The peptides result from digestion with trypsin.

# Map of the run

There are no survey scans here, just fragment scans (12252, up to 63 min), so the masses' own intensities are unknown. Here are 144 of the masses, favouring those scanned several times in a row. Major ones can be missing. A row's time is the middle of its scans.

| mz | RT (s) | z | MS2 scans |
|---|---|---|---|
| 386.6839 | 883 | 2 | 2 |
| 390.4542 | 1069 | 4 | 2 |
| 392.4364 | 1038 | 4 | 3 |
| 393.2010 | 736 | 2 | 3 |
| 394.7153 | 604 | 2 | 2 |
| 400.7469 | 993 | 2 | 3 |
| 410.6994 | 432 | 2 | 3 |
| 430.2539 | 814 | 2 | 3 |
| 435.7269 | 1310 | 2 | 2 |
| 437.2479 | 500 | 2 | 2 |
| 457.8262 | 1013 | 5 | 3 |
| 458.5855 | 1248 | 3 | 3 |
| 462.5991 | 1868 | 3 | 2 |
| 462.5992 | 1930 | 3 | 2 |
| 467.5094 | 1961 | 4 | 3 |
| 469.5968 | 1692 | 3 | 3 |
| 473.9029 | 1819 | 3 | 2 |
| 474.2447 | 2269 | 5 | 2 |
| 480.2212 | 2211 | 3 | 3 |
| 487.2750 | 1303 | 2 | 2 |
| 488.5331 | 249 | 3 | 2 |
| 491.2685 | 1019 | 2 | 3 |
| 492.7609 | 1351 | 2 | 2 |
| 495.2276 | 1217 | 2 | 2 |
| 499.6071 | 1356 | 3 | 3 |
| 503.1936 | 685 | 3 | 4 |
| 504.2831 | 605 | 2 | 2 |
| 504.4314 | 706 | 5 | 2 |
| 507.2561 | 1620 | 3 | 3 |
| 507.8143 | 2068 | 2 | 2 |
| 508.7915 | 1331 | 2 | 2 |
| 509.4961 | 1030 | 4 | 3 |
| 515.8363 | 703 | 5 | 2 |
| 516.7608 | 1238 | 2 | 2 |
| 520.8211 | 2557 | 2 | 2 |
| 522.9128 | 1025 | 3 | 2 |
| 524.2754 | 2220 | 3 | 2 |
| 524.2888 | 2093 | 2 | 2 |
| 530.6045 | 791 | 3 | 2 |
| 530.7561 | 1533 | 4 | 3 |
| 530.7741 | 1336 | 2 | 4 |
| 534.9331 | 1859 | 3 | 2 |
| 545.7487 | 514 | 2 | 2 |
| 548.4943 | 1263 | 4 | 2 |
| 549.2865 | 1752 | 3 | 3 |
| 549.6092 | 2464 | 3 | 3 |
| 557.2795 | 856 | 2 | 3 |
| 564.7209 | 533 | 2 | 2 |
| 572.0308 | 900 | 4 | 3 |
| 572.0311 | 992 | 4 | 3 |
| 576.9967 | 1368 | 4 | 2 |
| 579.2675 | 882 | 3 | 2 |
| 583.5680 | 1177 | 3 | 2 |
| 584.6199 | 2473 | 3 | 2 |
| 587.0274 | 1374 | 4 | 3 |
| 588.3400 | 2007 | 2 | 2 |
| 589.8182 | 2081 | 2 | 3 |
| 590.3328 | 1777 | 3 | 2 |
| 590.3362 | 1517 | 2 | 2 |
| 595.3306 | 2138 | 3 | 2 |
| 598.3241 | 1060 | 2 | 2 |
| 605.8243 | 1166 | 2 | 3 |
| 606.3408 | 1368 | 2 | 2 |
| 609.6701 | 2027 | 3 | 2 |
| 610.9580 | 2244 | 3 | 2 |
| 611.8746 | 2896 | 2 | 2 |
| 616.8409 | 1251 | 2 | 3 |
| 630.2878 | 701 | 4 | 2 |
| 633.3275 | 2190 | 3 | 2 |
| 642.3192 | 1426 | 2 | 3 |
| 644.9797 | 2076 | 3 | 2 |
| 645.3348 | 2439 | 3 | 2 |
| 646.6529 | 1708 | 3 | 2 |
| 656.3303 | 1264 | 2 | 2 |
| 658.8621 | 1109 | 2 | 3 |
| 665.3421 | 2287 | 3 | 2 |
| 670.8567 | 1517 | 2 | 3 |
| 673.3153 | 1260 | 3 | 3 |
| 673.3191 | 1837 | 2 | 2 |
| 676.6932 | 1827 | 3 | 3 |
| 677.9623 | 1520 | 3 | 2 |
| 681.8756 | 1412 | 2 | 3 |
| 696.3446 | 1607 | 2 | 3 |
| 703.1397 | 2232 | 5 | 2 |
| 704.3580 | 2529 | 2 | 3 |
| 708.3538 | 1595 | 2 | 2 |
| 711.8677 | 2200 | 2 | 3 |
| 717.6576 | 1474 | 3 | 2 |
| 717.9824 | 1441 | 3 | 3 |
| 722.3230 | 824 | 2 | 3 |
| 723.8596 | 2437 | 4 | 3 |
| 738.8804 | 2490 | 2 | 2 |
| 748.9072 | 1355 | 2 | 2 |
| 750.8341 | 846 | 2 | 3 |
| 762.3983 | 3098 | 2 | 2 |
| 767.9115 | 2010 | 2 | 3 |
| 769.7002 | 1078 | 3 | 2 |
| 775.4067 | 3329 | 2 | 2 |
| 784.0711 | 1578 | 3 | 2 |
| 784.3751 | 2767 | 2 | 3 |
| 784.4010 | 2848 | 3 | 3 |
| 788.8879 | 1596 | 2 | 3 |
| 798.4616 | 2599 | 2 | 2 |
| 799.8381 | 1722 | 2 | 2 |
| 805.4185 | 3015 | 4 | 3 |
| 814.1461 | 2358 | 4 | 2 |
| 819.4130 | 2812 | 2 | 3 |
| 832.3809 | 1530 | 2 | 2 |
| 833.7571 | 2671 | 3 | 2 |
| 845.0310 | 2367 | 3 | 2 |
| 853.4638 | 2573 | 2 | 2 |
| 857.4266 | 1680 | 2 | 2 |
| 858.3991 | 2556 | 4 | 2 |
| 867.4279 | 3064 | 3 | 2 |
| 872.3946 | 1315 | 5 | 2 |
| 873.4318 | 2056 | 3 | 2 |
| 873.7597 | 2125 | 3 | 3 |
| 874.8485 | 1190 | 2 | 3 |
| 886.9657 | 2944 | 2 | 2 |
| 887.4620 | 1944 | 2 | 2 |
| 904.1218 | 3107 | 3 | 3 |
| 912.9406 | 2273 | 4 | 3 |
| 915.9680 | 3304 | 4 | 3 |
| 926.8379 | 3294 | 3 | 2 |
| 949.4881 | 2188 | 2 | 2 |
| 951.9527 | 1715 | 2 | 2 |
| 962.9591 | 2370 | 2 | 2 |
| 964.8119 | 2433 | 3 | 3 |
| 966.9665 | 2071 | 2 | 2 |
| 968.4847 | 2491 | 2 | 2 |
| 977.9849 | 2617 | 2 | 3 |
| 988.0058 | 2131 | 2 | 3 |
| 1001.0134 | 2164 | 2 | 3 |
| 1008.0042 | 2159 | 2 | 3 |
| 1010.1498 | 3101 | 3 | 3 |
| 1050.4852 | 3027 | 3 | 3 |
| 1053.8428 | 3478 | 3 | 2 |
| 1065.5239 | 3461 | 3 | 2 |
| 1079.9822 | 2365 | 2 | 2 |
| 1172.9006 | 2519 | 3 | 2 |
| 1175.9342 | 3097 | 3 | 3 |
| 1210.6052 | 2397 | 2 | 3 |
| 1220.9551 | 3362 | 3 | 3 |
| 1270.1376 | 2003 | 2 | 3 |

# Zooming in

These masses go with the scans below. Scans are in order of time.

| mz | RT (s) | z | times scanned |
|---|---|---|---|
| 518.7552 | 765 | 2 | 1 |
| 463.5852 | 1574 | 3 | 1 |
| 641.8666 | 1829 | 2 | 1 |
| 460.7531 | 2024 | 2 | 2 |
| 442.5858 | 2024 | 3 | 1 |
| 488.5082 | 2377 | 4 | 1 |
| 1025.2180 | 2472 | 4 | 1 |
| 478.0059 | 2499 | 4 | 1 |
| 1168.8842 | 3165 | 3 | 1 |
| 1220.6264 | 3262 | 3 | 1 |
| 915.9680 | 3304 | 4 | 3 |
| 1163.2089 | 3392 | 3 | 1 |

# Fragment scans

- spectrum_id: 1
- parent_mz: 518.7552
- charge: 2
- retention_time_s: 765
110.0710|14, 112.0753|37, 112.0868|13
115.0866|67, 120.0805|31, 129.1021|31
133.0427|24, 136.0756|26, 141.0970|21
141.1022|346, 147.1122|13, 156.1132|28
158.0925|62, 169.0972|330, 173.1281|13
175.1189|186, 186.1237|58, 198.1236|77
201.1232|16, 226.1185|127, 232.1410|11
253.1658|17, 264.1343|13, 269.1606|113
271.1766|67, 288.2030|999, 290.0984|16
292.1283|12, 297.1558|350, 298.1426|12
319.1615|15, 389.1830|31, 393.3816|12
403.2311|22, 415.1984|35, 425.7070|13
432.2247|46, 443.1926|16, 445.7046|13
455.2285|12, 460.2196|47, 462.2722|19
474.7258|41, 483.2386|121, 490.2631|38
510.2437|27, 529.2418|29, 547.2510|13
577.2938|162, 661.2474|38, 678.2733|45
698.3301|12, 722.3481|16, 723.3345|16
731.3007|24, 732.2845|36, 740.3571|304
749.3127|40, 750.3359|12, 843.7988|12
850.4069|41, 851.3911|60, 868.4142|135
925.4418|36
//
Interpretation: KGEADTM[Oxidation]LR
Reliability: 80%
Fragment ions:
- y2, 288.2030
- b3-H2O, 297.1558
- b2-NH3, 169.0972
- y1, 175.1189
- y2-NH3, 271.1766
- y1-NH3, 158.0925
- y7, 851.3911
- b2, 186.1237
- b7, 749.3127
- b7-NH3, 732.2845
- parent-NH3 2+, 510.2437
- b7-H2O, 731.3007
- y6, 722.3481
- y8-H2O 2+, 445.7046
- imm R-NH3, 112.0868
- b3-NH3, 298.1426

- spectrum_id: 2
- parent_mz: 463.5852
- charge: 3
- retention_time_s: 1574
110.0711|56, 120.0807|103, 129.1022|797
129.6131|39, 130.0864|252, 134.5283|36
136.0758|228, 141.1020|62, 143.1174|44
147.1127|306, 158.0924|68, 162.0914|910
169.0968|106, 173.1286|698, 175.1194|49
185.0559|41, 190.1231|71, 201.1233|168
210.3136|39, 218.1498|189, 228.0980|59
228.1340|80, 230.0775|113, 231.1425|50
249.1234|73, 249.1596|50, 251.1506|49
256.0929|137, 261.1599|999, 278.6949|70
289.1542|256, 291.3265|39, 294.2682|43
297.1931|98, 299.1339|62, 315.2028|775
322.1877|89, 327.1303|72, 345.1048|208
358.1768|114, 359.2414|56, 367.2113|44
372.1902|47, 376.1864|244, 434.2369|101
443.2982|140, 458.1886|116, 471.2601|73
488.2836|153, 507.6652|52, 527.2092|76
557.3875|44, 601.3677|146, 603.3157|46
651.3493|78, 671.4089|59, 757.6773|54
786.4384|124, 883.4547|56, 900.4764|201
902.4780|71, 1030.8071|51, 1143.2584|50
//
Interpretation: [Delta:H(2)C(2)]-VYSLNDDLKPAK
Reliability: 90%
Fragment ions:
- a2, 261.1599
- y1-H2O, 129.1022
- y3, 315.2028
- y1, 147.1127
- b2, 289.1542
- y1-NH3, 130.0864
- b3, 376.1864
- imm Y, 136.0758
- int. NDD, 345.1048
- y8, 900.4764
- y2, 218.1498
- y2-NH3, 201.1233
- y4, 443.2982
- y7, 786.4384
- int. LNDD, 458.1886
- b3-H2O, 358.1768
- int. ND, 230.0775
- int. PA, 169.0968
- y3-H2O, 297.1931
- int. LN, 228.1340
- b4-H2O, 471.2601
- y5 2+, 278.6949
- int. PA-CO, 141.1020
- y6, 671.4089
- y8-NH3, 883.4547
- b5, 603.3157

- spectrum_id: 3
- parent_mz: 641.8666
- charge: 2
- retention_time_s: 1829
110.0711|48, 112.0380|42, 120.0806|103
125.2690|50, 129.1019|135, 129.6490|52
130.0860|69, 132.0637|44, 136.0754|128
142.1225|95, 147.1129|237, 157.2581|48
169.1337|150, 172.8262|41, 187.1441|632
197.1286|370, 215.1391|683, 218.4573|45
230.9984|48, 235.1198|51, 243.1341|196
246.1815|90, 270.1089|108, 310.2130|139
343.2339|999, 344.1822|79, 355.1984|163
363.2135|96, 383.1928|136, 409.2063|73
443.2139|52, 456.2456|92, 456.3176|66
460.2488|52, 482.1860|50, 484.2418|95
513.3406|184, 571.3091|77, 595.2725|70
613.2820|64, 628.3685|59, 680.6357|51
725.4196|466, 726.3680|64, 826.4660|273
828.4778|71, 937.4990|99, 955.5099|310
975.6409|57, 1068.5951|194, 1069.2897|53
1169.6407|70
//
Interpretation: ITIETPDGIPVK
Reliability: 99%
Fragment ions:
- y3, 343.2339
- b2, 215.1391
- a2, 187.1441
- y7, 725.4196
- b2-H2O, 197.1286
- y9, 955.5099
- y8, 826.4660
- y1, 147.1129
- int. IE, 243.1341
- y10, 1068.5951
- y5, 513.3406
- b3-H2O, 310.2130
- int. PDGI, 383.1928
- y1-H2O, 129.1019
- int. PDG, 270.1089
- y9-H2O, 937.4990
- y7 2+, 363.2135
- y2, 246.1815
- int. TIE, 344.1822
- y11, 1169.6407
- y1-NH3, 130.0860
- y4, 456.3176
- y6, 628.3685

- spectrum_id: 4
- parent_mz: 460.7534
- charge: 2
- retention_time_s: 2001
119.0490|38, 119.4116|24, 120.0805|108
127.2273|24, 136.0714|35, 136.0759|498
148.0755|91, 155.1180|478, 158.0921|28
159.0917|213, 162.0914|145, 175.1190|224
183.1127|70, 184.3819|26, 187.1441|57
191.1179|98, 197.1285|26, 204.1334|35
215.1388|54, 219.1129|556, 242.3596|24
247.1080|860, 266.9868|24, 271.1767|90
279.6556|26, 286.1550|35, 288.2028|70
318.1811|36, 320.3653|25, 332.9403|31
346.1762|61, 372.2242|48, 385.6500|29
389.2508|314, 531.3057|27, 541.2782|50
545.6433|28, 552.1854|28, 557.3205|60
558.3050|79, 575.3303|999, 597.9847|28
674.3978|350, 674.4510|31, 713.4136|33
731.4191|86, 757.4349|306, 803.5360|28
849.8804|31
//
Interpretation: unidentified

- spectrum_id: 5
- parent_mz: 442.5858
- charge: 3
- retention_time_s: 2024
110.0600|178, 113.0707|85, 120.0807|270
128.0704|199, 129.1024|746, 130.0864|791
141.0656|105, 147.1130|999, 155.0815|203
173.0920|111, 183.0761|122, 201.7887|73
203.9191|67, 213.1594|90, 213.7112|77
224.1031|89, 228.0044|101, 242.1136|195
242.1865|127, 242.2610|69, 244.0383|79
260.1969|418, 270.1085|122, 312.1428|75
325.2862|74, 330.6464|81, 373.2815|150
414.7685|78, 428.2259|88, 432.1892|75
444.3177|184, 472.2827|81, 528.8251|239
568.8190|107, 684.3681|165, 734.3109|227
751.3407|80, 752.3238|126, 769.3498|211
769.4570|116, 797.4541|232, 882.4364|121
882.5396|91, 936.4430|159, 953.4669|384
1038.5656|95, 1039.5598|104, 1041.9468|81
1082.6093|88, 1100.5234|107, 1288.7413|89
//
Interpretation: [Delta:H(2)C(2)]-ENLDRDIALLK
Reliability: 90%
Fragment ions:
- y1, 147.1130
- y1-NH3, 130.0864
- y1-H2O, 129.1024
- y2, 260.1969
- b8, 953.4669
- y9 2+, 528.8251
- b6, 769.3498
- a1, 128.0704
- a2, 242.1136
- y4, 444.3177
- b8-NH3, 936.4430
- y3, 373.2815
- y2-H2O, 242.1865
- b6-NH3, 752.3238
- b2, 270.1085
- b7, 882.4364
- y8 2+, 472.2827
- b6-H2O, 751.3407
- y7 2+, 414.7685

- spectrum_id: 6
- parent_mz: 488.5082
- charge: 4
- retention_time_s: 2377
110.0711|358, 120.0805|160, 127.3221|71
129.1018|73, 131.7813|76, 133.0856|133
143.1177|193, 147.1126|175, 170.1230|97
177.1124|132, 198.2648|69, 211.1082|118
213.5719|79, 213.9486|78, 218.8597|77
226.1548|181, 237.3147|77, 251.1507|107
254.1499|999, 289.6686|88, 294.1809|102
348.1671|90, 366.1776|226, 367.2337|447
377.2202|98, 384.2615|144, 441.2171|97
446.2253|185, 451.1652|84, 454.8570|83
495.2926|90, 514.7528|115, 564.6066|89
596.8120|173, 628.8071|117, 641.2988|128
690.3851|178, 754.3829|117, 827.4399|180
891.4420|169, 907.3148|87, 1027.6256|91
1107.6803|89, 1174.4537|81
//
Interpretation: [Delta:H(2)C(2)]-VQIQTVDIHHLAEM[Oxidation]FK
Reliability: 90%
Fragment ions:
- b2, 254.1499
- b3, 367.2337
- imm H, 110.0711
- int. DIH, 366.1776
- y7 2+, 446.2253
- a2, 226.1548
- y7-CH4SO, 827.4399
- y6-CH4SO, 690.3851
- y1, 147.1126
- y10-CH4SO 2+, 596.8120
- y7, 891.4420
- imm F, 120.0805
- y5, 641.2988
- y10 2+, 628.8071
- y6, 754.3829
- y8 2+, 514.7528
- int. IH, 251.1507
- y2, 294.1809
- y3-CH4SO, 377.2202
- y3, 441.2171
- b4, 495.2926
- y1-H2O, 129.1018

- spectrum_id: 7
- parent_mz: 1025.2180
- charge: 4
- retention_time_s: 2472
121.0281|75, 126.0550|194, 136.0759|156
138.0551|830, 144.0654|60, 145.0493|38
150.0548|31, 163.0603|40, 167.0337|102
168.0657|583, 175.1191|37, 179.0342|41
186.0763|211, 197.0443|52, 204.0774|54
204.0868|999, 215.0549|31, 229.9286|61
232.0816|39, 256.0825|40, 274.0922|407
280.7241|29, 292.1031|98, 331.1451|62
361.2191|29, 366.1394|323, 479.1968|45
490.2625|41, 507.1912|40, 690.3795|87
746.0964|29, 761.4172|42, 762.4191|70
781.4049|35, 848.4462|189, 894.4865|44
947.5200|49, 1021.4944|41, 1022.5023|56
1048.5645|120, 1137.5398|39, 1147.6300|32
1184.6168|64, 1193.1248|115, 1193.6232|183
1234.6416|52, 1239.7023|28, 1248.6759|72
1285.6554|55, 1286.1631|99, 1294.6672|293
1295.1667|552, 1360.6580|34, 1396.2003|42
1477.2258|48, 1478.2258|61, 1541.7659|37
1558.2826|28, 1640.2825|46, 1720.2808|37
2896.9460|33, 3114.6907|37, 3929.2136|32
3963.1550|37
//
Interpretation: GC[Carbamidomethyl]LLLSHLN[Glycan:HexNAc3Hex5NeuAc1]ETVTVSASLESVR via the M+2 peak
Reliability: 90%
Fragment ions:
- ox HexNAc, 204.0868
- ox HexNAc fragment, 138.0551
- ox HexNAc-2H2O, 168.0657
- Y1 2+ iso1, 1295.1667
- ox NeuAc-H2O, 274.0922
- ox HexHexNAc, 366.1394
- Y1 2+, 1294.6672
- ox HexNAc-H2O, 186.0763
- y8, 848.4462
- Y0 2+ iso1, 1193.6232
- y10, 1048.5645
- Y0 2+, 1193.1248
- ox NeuAc, 292.1031
- y6, 690.3795
- y12, 1248.6759
- y7 iso1, 762.4191
- b3, 331.1451
- ox HexNAc fragment, 144.0654
- y9, 947.5200
- Y3 2+, 1477.2258
- b8, 894.4865
- Y2 2+, 1396.2003
- y7, 761.4172
- y4, 490.2625
- y1, 175.1191
- b7, 781.4049
- y11, 1147.6300
- y3, 361.2191

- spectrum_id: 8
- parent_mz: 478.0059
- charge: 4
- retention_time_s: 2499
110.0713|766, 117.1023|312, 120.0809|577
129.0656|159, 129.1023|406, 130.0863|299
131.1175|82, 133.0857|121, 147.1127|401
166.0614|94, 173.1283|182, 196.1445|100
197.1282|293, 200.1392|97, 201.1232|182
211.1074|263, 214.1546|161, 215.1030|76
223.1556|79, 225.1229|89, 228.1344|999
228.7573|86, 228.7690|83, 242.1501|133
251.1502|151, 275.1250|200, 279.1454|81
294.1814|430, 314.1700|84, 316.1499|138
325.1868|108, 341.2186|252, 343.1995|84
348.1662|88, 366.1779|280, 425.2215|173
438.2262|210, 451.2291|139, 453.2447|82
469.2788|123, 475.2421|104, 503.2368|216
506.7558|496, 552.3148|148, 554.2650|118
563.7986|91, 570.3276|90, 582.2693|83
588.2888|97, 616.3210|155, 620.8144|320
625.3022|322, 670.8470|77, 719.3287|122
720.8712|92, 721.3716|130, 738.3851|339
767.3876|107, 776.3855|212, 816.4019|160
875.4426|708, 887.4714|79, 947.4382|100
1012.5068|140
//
Interpretation: VQIQTVDIHHLAEMFK
Reliability: 99%
Fragment ions:
- b2, 228.1344
- imm H, 110.0713
- y7, 875.4426
- imm F, 120.0809
- y8 2+, 506.7558
- y2, 294.1814
- y1-H2O, 129.1023
- y1, 147.1127
- y6, 738.3851
- y5, 625.3022
- y10 2+, 620.8144
- y1-NH3, 130.0863
- int. DIH, 366.1779
- b2-NH3, 211.1074
- b3, 341.2186
- int. DIHH, 503.2368
- y13-NH3 2+, 776.3855
- y7 2+, 438.2262
- int. HH, 275.1250
- int. TV, 201.1232
- int. TV-CO, 173.1283
- y3, 425.2215
- int. QI-CO, 214.1546
- int. IH, 251.1502
- b5-H2O, 552.3148
- y8, 1012.5068
- int. HLAE, 451.2291
- int. TVD, 316.1499
- int. QI, 242.1501
- y12 2+ iso1, 721.3716
- b4, 469.2788
- y4, 554.2650
- int. IQT-H2O, 325.1868
- b7-NH3, 767.3876
- a2, 200.1392
- y12 2+, 720.8712
- b5, 570.3276
- int. LAE, 314.1700
- int. IQT, 343.1995
- int. IH-CO, 223.1556
- int. VD, 215.1030

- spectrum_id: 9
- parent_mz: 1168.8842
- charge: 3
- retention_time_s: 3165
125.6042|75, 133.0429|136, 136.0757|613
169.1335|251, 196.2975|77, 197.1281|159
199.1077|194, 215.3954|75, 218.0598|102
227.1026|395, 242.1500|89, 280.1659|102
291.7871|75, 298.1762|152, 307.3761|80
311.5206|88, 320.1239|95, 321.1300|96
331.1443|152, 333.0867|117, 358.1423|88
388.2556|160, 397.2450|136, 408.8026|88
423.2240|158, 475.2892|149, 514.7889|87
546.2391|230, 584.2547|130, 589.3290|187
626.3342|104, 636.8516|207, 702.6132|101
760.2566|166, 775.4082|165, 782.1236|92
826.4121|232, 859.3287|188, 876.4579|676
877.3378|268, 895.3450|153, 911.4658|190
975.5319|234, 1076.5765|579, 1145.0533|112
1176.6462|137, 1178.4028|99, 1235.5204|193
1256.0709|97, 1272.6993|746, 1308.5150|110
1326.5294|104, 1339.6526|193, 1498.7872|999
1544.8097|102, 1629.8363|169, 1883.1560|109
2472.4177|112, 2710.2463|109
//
Interpretation: C[Carbamidomethyl]GDTSSSTVTLGC[Carbamidomethyl]LVSSYMPEPVTVTWNSGALK
Reliability: 90%
Fragment ions:
- y14, 1498.7872
- y12, 1272.6993
- y8, 876.4579
- imm Y, 136.0757
- y10, 1076.5765
- int. PE, 227.1026
- b9-H2O, 877.3378
- int. PV-CO, 169.1335
- y9, 975.5319
- y12 2+, 636.8516
- int. PE-CO, 199.1077
- y6, 589.3290
- y15, 1629.8363
- y7, 775.4082
- y4, 388.2556
- int. PV, 197.1281
- int. PEPV, 423.2240
- b9, 895.3450
- int. PVT, 298.1762
- int. LGC[Carbamidomethyl], 331.1443
- y5, 475.2892
- a1, 133.0429
- int. PVTV, 397.2450
- b3, 333.0867
- b13-H2O, 1308.5150
- b13, 1326.5294
- b2, 218.0598
- int. PVT-H2O, 280.1659
- int. GAL, 242.1500
- int. MPE, 358.1423

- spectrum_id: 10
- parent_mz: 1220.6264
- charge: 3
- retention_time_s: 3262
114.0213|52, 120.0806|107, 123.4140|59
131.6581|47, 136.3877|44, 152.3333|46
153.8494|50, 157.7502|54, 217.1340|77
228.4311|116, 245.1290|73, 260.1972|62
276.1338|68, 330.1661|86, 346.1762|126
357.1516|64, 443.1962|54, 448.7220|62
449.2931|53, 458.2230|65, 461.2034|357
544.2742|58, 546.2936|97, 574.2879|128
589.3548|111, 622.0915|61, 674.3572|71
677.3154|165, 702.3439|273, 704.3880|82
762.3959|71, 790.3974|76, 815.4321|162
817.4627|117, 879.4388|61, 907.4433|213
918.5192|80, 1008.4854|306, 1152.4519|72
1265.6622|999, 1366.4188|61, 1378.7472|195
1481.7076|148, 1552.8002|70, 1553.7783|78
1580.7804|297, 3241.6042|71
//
Interpretation: NNQNSIHVTPTFQVPFTDLQIPSYTLDLSEIK
Reliability: 90%
Fragment ions:
- y11, 1265.6622
- int. PFTD, 461.2034
- b9, 1008.4854
- b14, 1580.7804
- int. PFTDLQ, 702.3439
- b8, 907.4433
- y12, 1378.7472
- int. PSYTLD, 677.3154
- b13, 1481.7076
- int. PFTDL, 574.2879
- int. PTF, 346.1762
- y7, 817.4627
- y5, 589.3548
- imm F, 120.0806
- int. TDL, 330.1661
- y6, 704.3880
- y8, 918.5192
- int. PF-CO, 217.1340
- int. PF, 245.1290
- int. FQ, 276.1338
- int. TDLQ, 458.2230
- b3, 357.1516
- y2, 260.1972
- a8, 879.4388

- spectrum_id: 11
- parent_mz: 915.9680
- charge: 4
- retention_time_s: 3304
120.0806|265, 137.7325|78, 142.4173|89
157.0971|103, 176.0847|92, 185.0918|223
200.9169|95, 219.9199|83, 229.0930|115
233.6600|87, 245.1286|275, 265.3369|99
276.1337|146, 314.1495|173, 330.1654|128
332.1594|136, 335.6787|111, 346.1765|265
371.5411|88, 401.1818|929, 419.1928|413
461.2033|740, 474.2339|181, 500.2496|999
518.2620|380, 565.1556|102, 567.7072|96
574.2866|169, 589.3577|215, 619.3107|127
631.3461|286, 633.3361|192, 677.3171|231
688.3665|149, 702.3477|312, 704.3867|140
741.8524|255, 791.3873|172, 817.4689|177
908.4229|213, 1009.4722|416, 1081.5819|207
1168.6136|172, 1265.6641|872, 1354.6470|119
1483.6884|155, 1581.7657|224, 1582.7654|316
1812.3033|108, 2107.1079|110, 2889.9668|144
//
Against scan 10, the neutral mass is about 0.99 Da heavier. Recurring here: that scan's y5, y6, y7 and y11. Shifted by that mass: scan 10's b8 to 908.4229, b9 to 1009.4722, b14 to 1581.7657.
Interpretation: NNQN[Deamidated]SIHVTPTFQVPFTDLQIPSYTLDLSEIK
Reliability: 70%
Runners-up: NNQ[Deamidated]NSIHVTPTFQVPFTDLQIPSYTLDLSEIK, probability 10%; NN[Deamidated]QNSIHVTPTFQVPFTDLQIPSYTLDLSEIK, probability 5%
Same sequence; the site is what is uncertain.
Fragment ions, assuming the first:
- y11, 1265.6641
- int. PFTD, 461.2033
- b9, 1009.4722
- b14 iso1, 1582.7654
- int. PFTDLQ, 702.3477
- imm F, 120.0806
- int. PTF, 346.1765
- b13 2+, 741.8524
- int. PSYTLD, 677.3171
- b14, 1581.7657
- y5, 589.3577
- b8, 908.4229
- y9, 1081.5819
- y11 2+, 633.3361
- int. PTFQ, 474.2339
- y7, 817.4689
- y10, 1168.6136
- b14 2+, 791.3873
- int. PFTDL, 574.2866
- y6, 704.3867
- int. TDL, 330.1654
- b12, 1354.6470
- b2, 229.0930

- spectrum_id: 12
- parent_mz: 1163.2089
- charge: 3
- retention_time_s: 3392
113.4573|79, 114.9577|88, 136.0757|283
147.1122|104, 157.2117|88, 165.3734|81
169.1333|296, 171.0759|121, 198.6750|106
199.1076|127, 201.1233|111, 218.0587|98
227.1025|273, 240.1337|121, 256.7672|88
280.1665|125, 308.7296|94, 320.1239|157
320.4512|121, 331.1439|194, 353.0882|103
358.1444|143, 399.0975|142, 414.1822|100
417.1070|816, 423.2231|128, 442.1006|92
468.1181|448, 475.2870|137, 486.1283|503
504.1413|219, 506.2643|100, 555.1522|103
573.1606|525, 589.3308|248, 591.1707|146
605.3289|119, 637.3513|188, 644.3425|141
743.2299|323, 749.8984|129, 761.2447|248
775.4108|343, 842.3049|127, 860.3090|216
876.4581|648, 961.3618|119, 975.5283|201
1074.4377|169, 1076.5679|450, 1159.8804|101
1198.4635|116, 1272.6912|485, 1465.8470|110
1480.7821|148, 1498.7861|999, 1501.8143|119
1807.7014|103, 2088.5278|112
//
Interpretation: C[Pyro-carbamidomethyl]GDTSSSTVTLGC[Carbamidomethyl]LVSSYMPEPVTVTWNSGALK
Reliability: 35%
Fragment ions:
- y14, 1498.7861
- b4, 417.1070
- y8, 876.4581
- b6-H2O, 573.1606
- b5-H2O, 486.1283
- y12, 1272.6912
- y10, 1076.5679
- y7, 775.4108
- imm Y, 136.0757
- int. PE, 227.1025
- b8-H2O, 761.2447
- y6, 589.3308
- b5, 504.1413
- b9-H2O, 860.3090
- y9, 975.5283
- int. LGC[Carbamidomethyl], 331.1439
- b11-H2O, 1074.4377
- y14-H2O, 1480.7821
- b6, 591.1707
- int. MPE, 358.1444
- b4-H2O, 399.0975
- y5, 475.2870
- y14 2+, 749.8984
- int. PEPV, 423.2231
- int. PE-CO, 199.1076
- b10-H2O, 961.3618
- int. TV, 201.1233
- y1, 147.1122
- int. GC[Carbamidomethyl], 218.0587

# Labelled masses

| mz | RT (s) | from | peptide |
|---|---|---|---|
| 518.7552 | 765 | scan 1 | KGEADTM[Oxidation]LR (uncertain) |
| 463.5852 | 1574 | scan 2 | [Delta:H(2)C(2)]-VYSLNDDLKPAK |
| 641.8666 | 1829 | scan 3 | ITIETPDGIPVK |
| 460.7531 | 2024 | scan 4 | not assigned |
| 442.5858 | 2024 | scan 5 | [Delta:H(2)C(2)]-ENLDRDIALLK |
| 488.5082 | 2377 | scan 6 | [Delta:H(2)C(2)]-VQIQTVDIHHLAEM[Oxidation]FK |
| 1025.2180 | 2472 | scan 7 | GC[Carbamidomethyl]LLLSHLN[Glycan:HexNAc3Hex5NeuAc1]ETVTVSASLESVR via the M+2 peak |
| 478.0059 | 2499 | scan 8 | VQIQTVDIHHLAEMFK |
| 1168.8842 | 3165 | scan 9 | C[Carbamidomethyl]GDTSSSTVTLGC[Carbamidomethyl]LVSSYMPEPVTVTWNSGALK |
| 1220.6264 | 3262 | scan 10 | NNQNSIHVTPTFQVPFTDLQIPSYTLDLSEIK |
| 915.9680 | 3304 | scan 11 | NNQN[Deamidated]SIHVTPTFQVPFTDLQIPSYTLDLSEIK (site uncertain) |
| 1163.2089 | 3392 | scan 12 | C[Pyro-carbamidomethyl]GDTSSSTVTLGC[Carbamidomethyl]LVSSYMPEPVTVTWNSGALK (only a guess) |